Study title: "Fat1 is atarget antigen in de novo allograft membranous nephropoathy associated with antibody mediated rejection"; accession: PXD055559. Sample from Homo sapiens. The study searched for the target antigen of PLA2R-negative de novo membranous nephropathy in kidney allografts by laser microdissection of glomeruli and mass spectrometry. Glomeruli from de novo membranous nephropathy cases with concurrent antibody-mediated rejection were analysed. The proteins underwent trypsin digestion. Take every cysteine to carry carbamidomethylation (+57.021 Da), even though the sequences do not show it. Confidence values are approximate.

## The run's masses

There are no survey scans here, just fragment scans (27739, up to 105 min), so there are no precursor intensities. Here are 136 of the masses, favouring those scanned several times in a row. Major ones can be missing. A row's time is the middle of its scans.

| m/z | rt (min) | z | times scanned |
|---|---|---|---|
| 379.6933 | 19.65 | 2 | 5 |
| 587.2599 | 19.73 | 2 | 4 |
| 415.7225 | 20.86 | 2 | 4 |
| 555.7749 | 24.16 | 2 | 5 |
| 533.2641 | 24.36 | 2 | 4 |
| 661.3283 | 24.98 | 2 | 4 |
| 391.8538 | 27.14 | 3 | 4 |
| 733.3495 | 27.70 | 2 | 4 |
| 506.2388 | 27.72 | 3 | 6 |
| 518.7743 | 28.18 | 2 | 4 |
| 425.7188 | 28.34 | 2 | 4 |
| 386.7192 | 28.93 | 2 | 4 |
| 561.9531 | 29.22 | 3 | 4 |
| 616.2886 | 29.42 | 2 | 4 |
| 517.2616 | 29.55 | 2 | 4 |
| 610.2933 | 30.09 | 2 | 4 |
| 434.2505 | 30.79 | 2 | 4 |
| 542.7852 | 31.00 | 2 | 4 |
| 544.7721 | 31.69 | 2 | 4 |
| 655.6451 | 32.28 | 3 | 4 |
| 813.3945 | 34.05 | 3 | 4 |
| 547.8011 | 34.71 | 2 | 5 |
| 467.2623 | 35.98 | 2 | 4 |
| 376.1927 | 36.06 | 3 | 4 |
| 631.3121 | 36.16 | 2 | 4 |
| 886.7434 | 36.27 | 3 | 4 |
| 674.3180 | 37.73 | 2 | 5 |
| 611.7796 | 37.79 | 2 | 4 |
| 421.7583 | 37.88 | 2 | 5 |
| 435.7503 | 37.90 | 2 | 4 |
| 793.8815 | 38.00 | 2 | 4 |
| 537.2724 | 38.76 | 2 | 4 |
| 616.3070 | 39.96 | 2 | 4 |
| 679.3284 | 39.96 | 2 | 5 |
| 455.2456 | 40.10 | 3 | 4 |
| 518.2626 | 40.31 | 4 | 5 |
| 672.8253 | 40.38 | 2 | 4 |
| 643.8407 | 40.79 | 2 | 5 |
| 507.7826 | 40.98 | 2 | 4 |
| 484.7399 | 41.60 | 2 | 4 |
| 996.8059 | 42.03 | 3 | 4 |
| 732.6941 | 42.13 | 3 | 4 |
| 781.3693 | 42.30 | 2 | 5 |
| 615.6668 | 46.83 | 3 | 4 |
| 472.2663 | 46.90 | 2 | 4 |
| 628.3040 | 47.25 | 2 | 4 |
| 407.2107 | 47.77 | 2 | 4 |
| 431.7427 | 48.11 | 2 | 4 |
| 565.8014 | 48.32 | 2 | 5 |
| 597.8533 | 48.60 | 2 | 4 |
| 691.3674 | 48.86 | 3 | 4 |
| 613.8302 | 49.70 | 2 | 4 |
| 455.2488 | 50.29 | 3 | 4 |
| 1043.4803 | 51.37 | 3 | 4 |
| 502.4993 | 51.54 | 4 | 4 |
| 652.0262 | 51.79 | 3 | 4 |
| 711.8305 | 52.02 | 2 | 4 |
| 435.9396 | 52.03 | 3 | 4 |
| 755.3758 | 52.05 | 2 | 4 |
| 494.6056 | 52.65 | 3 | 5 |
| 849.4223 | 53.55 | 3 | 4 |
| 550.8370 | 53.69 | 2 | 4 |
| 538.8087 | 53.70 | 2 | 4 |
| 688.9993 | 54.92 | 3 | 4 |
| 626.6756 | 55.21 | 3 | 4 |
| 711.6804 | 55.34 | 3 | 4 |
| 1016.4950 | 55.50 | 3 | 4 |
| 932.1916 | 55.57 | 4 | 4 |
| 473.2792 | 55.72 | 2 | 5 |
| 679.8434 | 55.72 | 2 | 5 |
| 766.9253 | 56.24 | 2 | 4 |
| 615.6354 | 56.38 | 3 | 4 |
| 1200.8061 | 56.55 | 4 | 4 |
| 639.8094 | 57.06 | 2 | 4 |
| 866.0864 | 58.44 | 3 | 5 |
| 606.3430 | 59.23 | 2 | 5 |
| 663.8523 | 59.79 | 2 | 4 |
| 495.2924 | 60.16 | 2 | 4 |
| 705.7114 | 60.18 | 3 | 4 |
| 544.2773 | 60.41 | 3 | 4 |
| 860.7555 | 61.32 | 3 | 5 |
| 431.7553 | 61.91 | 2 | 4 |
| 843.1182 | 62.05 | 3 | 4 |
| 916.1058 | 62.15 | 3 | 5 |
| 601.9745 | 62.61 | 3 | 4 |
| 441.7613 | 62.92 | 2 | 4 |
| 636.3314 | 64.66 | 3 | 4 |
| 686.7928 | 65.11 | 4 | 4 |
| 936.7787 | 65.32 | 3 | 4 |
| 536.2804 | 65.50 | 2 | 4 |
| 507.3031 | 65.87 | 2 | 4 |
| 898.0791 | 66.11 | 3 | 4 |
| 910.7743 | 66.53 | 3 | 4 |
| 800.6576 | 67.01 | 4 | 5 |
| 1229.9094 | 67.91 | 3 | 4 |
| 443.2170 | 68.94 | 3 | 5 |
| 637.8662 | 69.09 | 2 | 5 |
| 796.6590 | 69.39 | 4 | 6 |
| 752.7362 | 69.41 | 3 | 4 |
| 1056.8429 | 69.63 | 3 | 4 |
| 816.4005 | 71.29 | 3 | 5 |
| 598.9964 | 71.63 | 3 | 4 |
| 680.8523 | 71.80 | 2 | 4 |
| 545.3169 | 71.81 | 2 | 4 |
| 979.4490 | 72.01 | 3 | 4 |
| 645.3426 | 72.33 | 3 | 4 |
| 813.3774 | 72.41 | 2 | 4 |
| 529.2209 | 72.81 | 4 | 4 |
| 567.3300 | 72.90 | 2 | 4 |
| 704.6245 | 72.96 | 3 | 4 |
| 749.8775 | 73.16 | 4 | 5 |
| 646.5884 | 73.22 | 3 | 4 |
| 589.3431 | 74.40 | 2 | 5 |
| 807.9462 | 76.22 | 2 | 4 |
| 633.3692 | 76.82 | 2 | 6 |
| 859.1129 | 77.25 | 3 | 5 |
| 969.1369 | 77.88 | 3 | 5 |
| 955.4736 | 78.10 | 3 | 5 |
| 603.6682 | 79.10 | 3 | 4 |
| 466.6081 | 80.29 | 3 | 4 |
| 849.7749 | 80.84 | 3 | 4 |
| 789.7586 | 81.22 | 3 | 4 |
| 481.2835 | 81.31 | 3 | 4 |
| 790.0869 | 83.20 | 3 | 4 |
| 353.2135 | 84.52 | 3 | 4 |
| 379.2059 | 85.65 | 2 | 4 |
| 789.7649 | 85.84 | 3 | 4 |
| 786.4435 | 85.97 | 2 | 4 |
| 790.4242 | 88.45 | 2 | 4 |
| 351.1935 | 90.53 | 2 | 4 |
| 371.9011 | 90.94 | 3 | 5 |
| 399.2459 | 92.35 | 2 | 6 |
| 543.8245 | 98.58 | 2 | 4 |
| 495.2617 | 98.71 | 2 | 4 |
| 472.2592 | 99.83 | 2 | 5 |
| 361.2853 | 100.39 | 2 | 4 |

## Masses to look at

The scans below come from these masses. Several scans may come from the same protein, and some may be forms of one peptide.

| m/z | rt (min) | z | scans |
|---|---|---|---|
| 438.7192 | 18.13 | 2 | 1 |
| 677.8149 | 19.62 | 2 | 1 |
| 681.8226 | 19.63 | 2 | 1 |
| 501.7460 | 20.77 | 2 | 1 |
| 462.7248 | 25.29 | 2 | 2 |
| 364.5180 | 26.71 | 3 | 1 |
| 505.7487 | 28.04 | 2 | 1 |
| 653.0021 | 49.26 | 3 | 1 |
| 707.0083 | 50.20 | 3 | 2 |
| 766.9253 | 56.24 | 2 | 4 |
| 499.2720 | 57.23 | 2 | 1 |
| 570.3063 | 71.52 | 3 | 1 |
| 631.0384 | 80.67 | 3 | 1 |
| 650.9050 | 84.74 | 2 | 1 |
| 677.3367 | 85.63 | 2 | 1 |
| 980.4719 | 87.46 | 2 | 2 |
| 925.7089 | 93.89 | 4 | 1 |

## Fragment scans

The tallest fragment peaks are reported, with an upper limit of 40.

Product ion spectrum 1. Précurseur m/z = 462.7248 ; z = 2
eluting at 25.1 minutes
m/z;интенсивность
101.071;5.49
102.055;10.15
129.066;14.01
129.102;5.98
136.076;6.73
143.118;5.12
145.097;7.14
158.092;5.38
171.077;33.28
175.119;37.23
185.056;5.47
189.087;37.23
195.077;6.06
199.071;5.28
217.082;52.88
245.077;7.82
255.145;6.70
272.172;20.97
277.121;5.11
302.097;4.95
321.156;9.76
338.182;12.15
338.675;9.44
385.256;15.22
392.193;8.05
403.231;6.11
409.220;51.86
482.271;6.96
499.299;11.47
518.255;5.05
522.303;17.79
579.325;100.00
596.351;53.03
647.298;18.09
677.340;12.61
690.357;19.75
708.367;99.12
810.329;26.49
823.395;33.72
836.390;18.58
Interpretation: TDEGIAYR, probability 99%
Peak identities: 175.12 (y1), 338.18 (y2), 409.22 (y3), 522.30 (y4), 579.33 (y5), 708.37 (y6), 823.40 (y7), 217.08 (b2), 158.09 (y1-NH3), 321.16 (y2-NH3), 392.19 (y3-NH3), 690.36 (y6-H2O), 199.07 (b2-H2O), 189.09 (a2), 245.08 (int. DE), 302.10 (int. DEG), 102.06 (imm(E)), 136.08 (imm(Y))

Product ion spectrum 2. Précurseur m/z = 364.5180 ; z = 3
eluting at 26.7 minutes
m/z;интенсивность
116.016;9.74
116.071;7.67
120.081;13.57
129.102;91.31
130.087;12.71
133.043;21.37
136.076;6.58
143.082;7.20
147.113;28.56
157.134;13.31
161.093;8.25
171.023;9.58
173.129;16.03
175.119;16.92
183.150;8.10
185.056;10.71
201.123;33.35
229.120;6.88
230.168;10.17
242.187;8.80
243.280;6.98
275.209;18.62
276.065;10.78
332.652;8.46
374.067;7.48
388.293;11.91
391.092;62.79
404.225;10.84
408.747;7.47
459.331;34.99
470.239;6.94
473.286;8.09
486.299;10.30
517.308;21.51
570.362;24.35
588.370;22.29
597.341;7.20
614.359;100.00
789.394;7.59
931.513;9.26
Interpretation: CDDLEALKK, probability 99%
Peak identities: 147.11 (y1), 275.21 (y2), 388.29 (y3), 459.33 (y4), 230.17 (y4²⁺), 588.37 (y5), 408.75 (y7²⁺), 931.51 (y8), 276.07 (b2), 391.09 (b3), 129.10 (y1-H2O), 130.09 (y1-NH3), 570.36 (y5-H2O), 133.04 (a1)

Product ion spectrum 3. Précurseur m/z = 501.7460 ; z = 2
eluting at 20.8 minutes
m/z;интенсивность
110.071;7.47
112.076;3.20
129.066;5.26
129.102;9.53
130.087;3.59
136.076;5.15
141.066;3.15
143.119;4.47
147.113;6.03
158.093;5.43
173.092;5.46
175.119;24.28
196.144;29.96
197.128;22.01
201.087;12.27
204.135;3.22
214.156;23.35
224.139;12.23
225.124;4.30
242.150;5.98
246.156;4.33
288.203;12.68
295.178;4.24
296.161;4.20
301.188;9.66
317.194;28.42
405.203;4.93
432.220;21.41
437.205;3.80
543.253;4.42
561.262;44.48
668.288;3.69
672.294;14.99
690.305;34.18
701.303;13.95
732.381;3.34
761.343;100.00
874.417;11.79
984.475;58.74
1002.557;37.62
Interpretation: QLAEEDAAR, probability 99%
Peak identities: 175.12 (y1), 246.16 (y2), 317.19 (y3), 432.22 (y4), 561.26 (y5), 690.31 (y6), 761.34 (y7), 242.15 (b2), 158.09 (y1-NH3), 543.25 (y5-H2O), 672.29 (y6-H2O), 224.14 (b2-H2O), 225.12 (b2-NH3), 295.18 (b3-H2O), 296.16 (b3-NH3), 668.29 (b6-H2O), 214.16 (a2), 173.09 (int. AE-CO), 201.09 (int. AE)

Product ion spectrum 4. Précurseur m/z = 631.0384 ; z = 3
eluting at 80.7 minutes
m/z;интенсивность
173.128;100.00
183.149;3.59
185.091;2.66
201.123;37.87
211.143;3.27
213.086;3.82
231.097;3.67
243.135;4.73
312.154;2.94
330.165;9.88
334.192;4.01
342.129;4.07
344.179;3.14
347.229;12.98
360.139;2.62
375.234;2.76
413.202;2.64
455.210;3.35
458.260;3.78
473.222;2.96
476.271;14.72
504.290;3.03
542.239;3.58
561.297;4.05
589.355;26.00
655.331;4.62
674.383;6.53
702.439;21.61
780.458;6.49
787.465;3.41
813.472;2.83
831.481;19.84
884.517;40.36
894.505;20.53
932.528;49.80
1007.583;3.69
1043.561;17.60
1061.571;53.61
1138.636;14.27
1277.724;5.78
Interpretation: K[Methyl]E[Methyl]GGLGPLNIPLLADVTR, probability 30%
Peak identities: 375.23 (y3), 561.30 (y5), 674.38 (y6), 787.47 (y7), 884.52 (y8), 334.19 (b7²⁺), 780.46 (b8), 894.51 (b9), 1007.58 (b10), 504.29 (b10²⁺)

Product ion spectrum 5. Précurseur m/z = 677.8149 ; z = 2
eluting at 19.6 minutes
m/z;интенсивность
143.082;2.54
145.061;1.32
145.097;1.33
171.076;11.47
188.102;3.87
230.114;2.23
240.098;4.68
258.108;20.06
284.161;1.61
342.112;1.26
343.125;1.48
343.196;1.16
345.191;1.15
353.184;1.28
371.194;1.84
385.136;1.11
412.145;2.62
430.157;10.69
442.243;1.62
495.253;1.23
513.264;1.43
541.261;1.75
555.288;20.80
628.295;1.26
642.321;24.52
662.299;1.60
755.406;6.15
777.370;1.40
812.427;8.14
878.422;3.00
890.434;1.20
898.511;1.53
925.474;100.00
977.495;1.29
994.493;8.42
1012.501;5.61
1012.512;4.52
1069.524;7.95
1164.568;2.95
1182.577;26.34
Interpretation: GDP[Oxidation]GSP[Oxidation]GISP[Oxidation]P[Oxidation]GPR, probability 40%; GDP[Oxidation]GSP[Oxidation]GISP[Oxidation]PGP[Oxidation]R, probability 20%; GDP[Oxidation]GSP[Oxidation]GISPP[Oxidation]GP[Oxidation]R, probability 15%
These differ only in where the modification sits.
Peak identities (top candidate): 442.24 (y4), 555.29 (y5), 642.32 (y6), 755.41 (y7), 812.43 (y8), 925.47 (y9), 1012.50 (y10), 1069.52 (y11), 1182.58 (y12), 343.13 (b4), 430.16 (b5), 994.49 (y10-H2O), 1164.57 (y12-H2O), 412.15 (b5-H2O), 145.06 (a2), 258.11 (a3), 143.08 (int. P[Oxidation]G-CO), 171.08 (int. P[Oxidation]G), 284.16 (int. P[Oxidation]GI), 371.19 (int. SP[Oxidation]GI), 541.26 (int. P[Oxidation]GSP[Oxidation]GI)

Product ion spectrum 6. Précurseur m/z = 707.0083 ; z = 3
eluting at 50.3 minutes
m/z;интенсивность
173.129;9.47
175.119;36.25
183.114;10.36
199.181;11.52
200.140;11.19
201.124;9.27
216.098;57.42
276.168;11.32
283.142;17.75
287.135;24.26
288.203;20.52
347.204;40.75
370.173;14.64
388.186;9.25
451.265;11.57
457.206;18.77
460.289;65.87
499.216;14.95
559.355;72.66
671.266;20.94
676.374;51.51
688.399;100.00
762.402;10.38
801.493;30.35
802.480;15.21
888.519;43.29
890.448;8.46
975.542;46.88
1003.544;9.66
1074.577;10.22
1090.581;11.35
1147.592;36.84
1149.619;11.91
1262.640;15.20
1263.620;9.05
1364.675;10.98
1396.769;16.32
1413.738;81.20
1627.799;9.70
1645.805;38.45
Interpretation: SQATSPGQTNGDSSLEVLATR, probability 90%
Peak identities: 175.12 (y1), 276.17 (y2), 347.20 (y3), 460.29 (y4), 559.36 (y5), 688.40 (y6), 801.49 (y7), 888.52 (y8), 975.54 (y9), 1090.58 (y10), 1147.59 (y11), 216.10 (b2), 287.14 (b3), 388.19 (b4), 1627.80 (y16-NH3), 370.17 (b4-H2O), 457.21 (b5-H2O), 173.13 (int. SL-CO), 183.11 (int. SL-H2O), 201.12 (int. SL), 283.14 (int. PGQ)

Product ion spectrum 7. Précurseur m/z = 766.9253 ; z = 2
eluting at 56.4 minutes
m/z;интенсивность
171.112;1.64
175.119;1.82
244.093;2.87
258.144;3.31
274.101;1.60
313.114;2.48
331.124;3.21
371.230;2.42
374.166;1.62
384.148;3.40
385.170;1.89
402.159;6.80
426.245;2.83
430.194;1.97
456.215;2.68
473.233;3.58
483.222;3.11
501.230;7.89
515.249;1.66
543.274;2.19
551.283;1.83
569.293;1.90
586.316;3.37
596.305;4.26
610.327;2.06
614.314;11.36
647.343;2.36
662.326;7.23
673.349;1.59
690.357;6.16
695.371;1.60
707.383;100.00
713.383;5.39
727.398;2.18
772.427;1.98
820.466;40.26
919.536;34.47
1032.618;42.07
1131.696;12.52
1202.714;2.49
Interpretation: AGDSAVLVLPPSPGPR, probability 99%
Peak identities: 175.12 (y1), 426.25 (y4), 610.33 (y6), 707.38 (y7), 820.47 (y8), 919.54 (y9), 1032.62 (y10), 1131.70 (y11), 1202.71 (y12), 244.09 (b3), 331.12 (b4), 402.16 (b5), 501.23 (b6), 614.31 (b7), 713.38 (b8), 690.36 (y7-NH3), 313.11 (b4-H2O), 384.15 (b5-H2O), 483.22 (b6-H2O), 596.31 (b7-H2O), 695.37 (b8-H2O), 374.17 (a5), 473.23 (a6), 586.32 (a7), 171.11 (int. AV), 258.14 (int. SAV), 274.10 (int. DSA), 371.23 (int. SAVL)

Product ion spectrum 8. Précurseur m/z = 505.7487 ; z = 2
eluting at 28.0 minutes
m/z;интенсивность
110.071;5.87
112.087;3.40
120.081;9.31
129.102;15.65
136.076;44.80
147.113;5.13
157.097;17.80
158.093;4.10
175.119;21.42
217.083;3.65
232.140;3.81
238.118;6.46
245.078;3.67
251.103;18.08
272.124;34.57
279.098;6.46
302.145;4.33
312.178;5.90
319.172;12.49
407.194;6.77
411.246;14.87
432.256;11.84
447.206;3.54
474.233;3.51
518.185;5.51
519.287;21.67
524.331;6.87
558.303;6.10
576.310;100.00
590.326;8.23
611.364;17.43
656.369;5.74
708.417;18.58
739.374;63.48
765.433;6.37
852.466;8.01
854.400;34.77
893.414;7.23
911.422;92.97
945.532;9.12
Interpretation: VGDYGSLSGR, probability 99%
Peak identities: 175.12 (y1), 232.14 (y2), 319.17 (y3), 432.26 (y4), 519.29 (y5), 576.31 (y6), 739.37 (y7), 854.40 (y8), 911.42 (y9), 157.10 (b2), 272.12 (b3), 158.09 (y1-NH3), 302.15 (y3-NH3), 558.30 (y6-H2O), 893.41 (y9-H2O), 447.21 (y9-H2O²⁺), 129.10 (a2), 251.10 (int. DY-CO), 279.10 (int. DY), 112.09 (imm(R-NH3)), 136.08 (imm(Y))
Likely interfering peptide: QEYDESGPSIVHR/3 at m/z 506.24, with 312.18 (y2), 411.25 (y3), 524.33 (y4), 611.36 (y5), 708.42 (y6), 765.43 (y7), 852.47 (y8)

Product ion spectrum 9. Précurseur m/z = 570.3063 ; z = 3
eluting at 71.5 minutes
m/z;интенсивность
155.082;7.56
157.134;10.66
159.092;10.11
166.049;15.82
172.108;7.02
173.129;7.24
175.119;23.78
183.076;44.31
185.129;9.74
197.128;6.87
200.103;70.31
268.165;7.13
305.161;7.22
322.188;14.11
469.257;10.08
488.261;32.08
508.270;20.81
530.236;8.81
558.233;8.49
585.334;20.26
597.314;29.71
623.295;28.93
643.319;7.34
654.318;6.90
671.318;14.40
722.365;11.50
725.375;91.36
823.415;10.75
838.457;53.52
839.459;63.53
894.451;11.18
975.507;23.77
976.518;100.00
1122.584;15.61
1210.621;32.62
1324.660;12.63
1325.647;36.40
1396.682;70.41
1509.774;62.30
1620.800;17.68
Interpretation: LK[Methyl]PGYLEATVDWFR, probability 30%; LKPGYLE[Methyl]ATVDWFR, probability 5%
These differ only in where the modification sits.
Peak identities (top candidate): 175.12 (y1), 322.19 (y2), 508.27 (y3), 623.30 (y4), 722.37 (y5), 823.42 (y6), 894.45 (y7), 305.16 (y2-NH3), 197.13 (b4-NH3²⁺), 159.09 (imm(W))

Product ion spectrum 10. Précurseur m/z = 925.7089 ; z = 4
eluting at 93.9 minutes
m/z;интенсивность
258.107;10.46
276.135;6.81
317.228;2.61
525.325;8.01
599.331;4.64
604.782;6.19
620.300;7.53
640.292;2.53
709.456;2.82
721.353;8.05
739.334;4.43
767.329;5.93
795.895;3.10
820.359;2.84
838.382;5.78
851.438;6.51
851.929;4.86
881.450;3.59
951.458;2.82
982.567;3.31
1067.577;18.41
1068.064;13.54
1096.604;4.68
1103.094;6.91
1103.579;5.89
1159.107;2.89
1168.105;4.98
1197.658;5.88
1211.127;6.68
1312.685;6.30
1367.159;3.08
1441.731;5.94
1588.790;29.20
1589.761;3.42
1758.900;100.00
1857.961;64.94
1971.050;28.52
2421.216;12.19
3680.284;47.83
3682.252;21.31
Interpretation: FQSSAVM[Oxidation]ALQEASEAYLVGLFEDTNLCAIHAK[Methyl]R, probability 90%
Peak identities: 317.23 (y2), 525.33 (y4), 709.46 (y6), 982.57 (y8), 1096.60 (y9), 1197.66 (y10), 599.33 (y10²⁺), 1312.69 (y11), 1441.73 (y12), 721.35 (y12²⁺), 1588.79 (y13), 851.44 (y14²⁺), 1758.90 (y15), 1857.96 (y16), 1971.05 (y17), 1067.58 (y18²⁺), 1103.09 (y19²⁺), 2421.22 (y21), 1211.13 (y21²⁺), 276.14 (b2), 620.30 (b6), 767.33 (b7), 838.38 (b8), 951.46 (b9), 1159.11 (y20-NH3²⁺), 820.36 (b8-H2O), 258.11 (int. QE)

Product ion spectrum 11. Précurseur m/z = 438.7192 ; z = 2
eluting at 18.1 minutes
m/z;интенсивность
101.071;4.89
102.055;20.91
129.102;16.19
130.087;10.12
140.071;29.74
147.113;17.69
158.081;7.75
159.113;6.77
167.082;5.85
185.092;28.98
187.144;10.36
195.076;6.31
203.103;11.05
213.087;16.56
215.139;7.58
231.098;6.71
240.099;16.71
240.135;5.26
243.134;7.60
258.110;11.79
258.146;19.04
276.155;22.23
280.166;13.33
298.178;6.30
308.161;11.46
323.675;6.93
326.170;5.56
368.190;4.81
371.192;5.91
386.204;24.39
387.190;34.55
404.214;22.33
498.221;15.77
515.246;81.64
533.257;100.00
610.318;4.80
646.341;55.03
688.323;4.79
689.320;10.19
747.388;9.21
Interpretation: ETIEQEK, probability 99%
Peak identities: 147.11 (y1), 276.16 (y2), 404.21 (y3), 533.26 (y4), 646.34 (y5), 323.68 (y5²⁺), 747.39 (y6), 231.10 (b2), 129.10 (y1-H2O), 130.09 (y1-NH3), 258.15 (y2-H2O), 386.20 (y3-H2O), 387.19 (y3-NH3), 515.25 (y4-H2O), 213.09 (b2-H2O), 326.17 (b3-H2O), 102.06 (a1), 203.10 (a2), 187.14 (int. TI-CO), 215.14 (int. TI), 240.10 (int. EQ-H2O), 243.13 (int. IE), 258.11 (int. EQ), 371.19 (int. IEQ), 101.07 (imm(Q))

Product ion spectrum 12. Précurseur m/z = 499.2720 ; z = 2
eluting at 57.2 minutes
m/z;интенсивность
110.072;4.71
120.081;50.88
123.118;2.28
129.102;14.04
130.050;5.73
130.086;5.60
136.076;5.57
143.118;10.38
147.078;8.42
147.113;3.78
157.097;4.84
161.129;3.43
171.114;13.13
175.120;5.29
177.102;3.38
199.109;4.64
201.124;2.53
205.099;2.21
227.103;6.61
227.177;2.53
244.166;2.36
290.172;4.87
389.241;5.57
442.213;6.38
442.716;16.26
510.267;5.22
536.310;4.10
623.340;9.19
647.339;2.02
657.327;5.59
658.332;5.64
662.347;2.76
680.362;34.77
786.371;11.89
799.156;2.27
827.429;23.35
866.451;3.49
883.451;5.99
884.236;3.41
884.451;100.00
Interpretation: IGFGSFVE[Methyl]K, probability 85%
Peak identities: 147.11 (y1), 290.17 (y2), 389.24 (y3), 536.31 (y4), 623.34 (y5), 680.36 (y6), 827.43 (y7), 884.45 (y8), 171.11 (b2), 129.10 (y1-H2O), 130.09 (y1-NH3), 662.35 (y6-H2O), 866.45 (y8-H2O), 143.12 (a2), 177.10 (int. GF-CO), 205.10 (int. GF), 120.08 (imm(F))

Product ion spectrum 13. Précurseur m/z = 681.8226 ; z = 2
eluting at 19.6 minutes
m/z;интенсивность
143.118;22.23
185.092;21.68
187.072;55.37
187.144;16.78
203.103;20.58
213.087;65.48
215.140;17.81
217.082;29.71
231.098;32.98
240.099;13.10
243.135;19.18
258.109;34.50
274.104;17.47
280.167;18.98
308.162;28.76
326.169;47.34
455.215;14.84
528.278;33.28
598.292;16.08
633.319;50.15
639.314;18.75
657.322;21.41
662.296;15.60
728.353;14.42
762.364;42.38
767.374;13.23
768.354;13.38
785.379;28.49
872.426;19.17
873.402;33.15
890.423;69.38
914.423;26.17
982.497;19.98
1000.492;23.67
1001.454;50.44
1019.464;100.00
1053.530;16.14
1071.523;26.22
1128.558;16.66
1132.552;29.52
Compared with scan 11, the neutral mass is about 486.21 Da heavier. Recurring here: scan 11's b2. Shifted by that mass: scan 11's y1 to 633.32 (y6 here), y2 to 762.36 (y7 here), y3 to 890.42 (y8 here), y4 to 1019.46 (y9 here), y5 to 1132.55 (y10 here).
Interpretation: ETIEQEK[Methyl]QAGES, probability 85%
Peak identities: 633.32 (y6), 762.36 (y7), 890.42 (y8), 1019.46 (y9), 1132.55 (y10), 231.10 (b2), 872.43 (b7), 1000.49 (b8), 1071.52 (b9), 1128.56 (b10), 217.08 (y2-H2O), 274.10 (y3-H2O), 308.16 (y6-H2O²⁺), 873.40 (y8-NH3), 1001.45 (y9-H2O), 213.09 (b2-H2O), 326.17 (b3-H2O), 455.22 (b4-H2O), 982.50 (b8-H2O), 1053.53 (b9-H2O), 203.10 (a2), 187.07 (int. GE), 187.14 (int. TI-CO), 215.14 (int. TI), 240.10 (int. EQ-H2O), 243.14 (int. IE), 258.11 (int. EQ), 528.28 (int. QEK[Methyl]Q)

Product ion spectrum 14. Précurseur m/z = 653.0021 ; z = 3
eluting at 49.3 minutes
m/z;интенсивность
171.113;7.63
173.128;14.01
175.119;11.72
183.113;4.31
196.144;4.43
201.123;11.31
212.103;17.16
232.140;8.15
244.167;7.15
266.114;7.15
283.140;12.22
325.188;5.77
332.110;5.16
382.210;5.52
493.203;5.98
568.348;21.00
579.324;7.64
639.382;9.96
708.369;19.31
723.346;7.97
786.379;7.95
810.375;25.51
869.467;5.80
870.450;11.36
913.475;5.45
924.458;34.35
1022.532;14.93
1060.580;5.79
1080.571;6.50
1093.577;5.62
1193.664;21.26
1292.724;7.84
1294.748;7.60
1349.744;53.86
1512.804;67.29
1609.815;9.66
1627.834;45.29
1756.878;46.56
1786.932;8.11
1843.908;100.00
Against scan 1, this peptide measures about 1032.55 Da heavier. The peaks in common include that scan's y1, y5 and y6.
Interpretation: LSEDYGVLK[Dimethyl]TDEGIAYR, probability 90%
Peak identities: 175.12 (y1), 579.32 (y5), 708.37 (y6), 1080.57 (y9), 1193.66 (y10), 1292.72 (y11), 1349.74 (y12), 1512.80 (y13), 1627.83 (y14), 1756.88 (y15), 1843.91 (y16), 201.12 (b2), 1609.82 (y14-H2O), 183.11 (b2-H2O), 173.13 (a2), 171.11 (int. GI), 332.11 (int. SED)

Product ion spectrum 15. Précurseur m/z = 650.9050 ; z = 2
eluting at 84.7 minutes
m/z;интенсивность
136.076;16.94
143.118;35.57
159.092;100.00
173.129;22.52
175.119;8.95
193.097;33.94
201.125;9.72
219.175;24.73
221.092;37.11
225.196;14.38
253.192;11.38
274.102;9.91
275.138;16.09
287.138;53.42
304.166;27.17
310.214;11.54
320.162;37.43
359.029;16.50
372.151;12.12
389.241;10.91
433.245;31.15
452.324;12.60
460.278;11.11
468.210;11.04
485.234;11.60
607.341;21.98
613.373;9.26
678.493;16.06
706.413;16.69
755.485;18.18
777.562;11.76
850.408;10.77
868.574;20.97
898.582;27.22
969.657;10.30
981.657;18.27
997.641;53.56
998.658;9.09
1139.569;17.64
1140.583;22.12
Interpretation: GYVIIK[Methyl]PLVWV, probability 90%
Peak identities: 304.17 (y2), 613.37 (y5), 755.49 (y6), 868.57 (y7), 981.66 (y8), 221.09 (b2), 320.16 (b3), 433.25 (b4), 898.58 (b8), 997.64 (b9), 193.10 (a2), 969.66 (a9), 310.21 (int. PLV), 452.32 (int. K[Methyl]PLV), 136.08 (imm(Y)), 159.09 (imm(W))

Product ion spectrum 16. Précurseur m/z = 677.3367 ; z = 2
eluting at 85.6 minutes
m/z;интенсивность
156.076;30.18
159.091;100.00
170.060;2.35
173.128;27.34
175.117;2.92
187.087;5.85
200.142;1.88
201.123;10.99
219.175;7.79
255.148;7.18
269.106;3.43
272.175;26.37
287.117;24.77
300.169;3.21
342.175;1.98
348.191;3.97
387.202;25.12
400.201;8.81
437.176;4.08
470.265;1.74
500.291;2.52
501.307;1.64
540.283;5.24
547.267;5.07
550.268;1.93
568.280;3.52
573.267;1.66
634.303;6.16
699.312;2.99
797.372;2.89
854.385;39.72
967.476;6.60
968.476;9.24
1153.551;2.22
Interpretation: SLWIGYSFLMH, probability 99%
Peak identities: 156.08 (y1), 287.12 (y2), 400.20 (y3), 547.27 (y4), 634.30 (y5), 797.37 (y6), 854.39 (y7), 967.48 (y8), 1153.55 (y9), 201.12 (b2), 387.20 (b3), 500.29 (b4), 269.11 (y2-H2O), 568.28 (y9-H2O²⁺), 173.13 (a2), 272.18 (int. LW-CO), 300.17 (int. LW), 348.19 (int. SFL), 159.09 (imm(W))

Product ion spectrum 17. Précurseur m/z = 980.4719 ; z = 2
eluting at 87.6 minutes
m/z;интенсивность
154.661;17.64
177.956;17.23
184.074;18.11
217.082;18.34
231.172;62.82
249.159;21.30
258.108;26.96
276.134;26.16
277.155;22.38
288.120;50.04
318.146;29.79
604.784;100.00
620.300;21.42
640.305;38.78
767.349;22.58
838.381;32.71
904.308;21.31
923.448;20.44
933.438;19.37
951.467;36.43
Against scan 10, the neutral mass is about 1739.88 Da lighter. Shared peaks include that scan's b2, b6, b8 and b9. Shifted by that mass: scan 10's y17 to 231.17 (y2 here).
Interpretation: FQSSAVM[Oxidation]ALQEASEAYLV, probability 90%
Peak identities: 231.17 (y2), 276.13 (b2), 620.30 (b6), 767.35 (b7), 838.38 (b8), 951.47 (b9), 933.44 (b9-H2O), 288.12 (int. EAS)

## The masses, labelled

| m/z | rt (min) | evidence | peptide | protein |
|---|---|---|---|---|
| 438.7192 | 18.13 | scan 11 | ETIEQEK | TMSB4X (or a close relative) |
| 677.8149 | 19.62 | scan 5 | GDP[Oxidation]GSP[Oxidation]GISP[Oxidation]P[Oxidation]GPR (only a guess) | COL4A4, if the peptide is right |
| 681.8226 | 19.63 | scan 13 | ETIEQEK[Methyl]QAGES | TMSB4X |
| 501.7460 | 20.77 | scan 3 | QLAEEDAAR | PLEC |
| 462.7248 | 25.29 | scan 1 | TDEGIAYR | PRDX2 |
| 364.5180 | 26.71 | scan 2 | CDDLEALKK | ITGB1 |
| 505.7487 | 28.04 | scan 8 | VGDYGSLSGR | CTSZ |
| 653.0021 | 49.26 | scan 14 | LSEDYGVLK[Dimethyl]TDEGIAYR | PRDX2 |
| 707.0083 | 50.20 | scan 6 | SQATSPGQTNGDSSLEVLATR | PDLIM2 |
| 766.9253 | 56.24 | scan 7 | AGDSAVLVLPPSPGPR | PDLIM2 |
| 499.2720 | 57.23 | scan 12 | IGFGSFVE[Methyl]K | ITGB1 (or a close relative) |
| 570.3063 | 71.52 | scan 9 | LK[Methyl]PGYLEATVDWFR (only a guess) | PPA1, if the peptide is right |
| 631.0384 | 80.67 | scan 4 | K[Methyl]E[Methyl]GGLGPLNIPLLADVTR (only a guess) | PRDX2, if the peptide is right |
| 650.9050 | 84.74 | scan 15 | GYVIIK[Methyl]PLVWV | APCS |
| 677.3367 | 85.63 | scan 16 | SLWIGYSFLMH | COL4A4 (or a close relative) |
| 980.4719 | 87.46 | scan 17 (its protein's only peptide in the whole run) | FQSSAVM[Oxidation]ALQEASEAYLV | H3C15 (rests on one peptide) |
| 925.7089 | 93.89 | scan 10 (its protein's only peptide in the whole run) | FQSSAVM[Oxidation]ALQEASEAYLVGLFEDTNLCAIHAK[Methyl]R | H3C15 (rests on one peptide) |

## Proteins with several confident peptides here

- Scans 1 and 14: 2 peptides of Peroxiredoxin-2 (PRDX2, P32119). These scans cover residues 111-127 of its 198 residues. Scan 4 may belong here too.
- Scans 2 and 12: 2 peptides of Integrin beta-1 (ITGB1, P05556). These scans cover residues 64-72 and 182-190 of its 798 residues. 1 of the peptides could also come from a close relative.
- Scans 6 and 7: 2 peptides of PDZ and LIM domain protein 2 (PDLIM2, Q96JY6). These scans cover residues 83-103 and 186-201 of its 352 residues.
- Scans 10 and 17: 2 peptides of Histone H3.2 (H3C15, Q71DI3). These scans cover residues 85-117 of its 136 residues.
- Scans 11 and 13: 2 peptides of Thymosin beta-4 (TMSB4X, P62328). These scans cover residues 33-44 of its 44 residues. 1 of the peptides could also come from a close relative.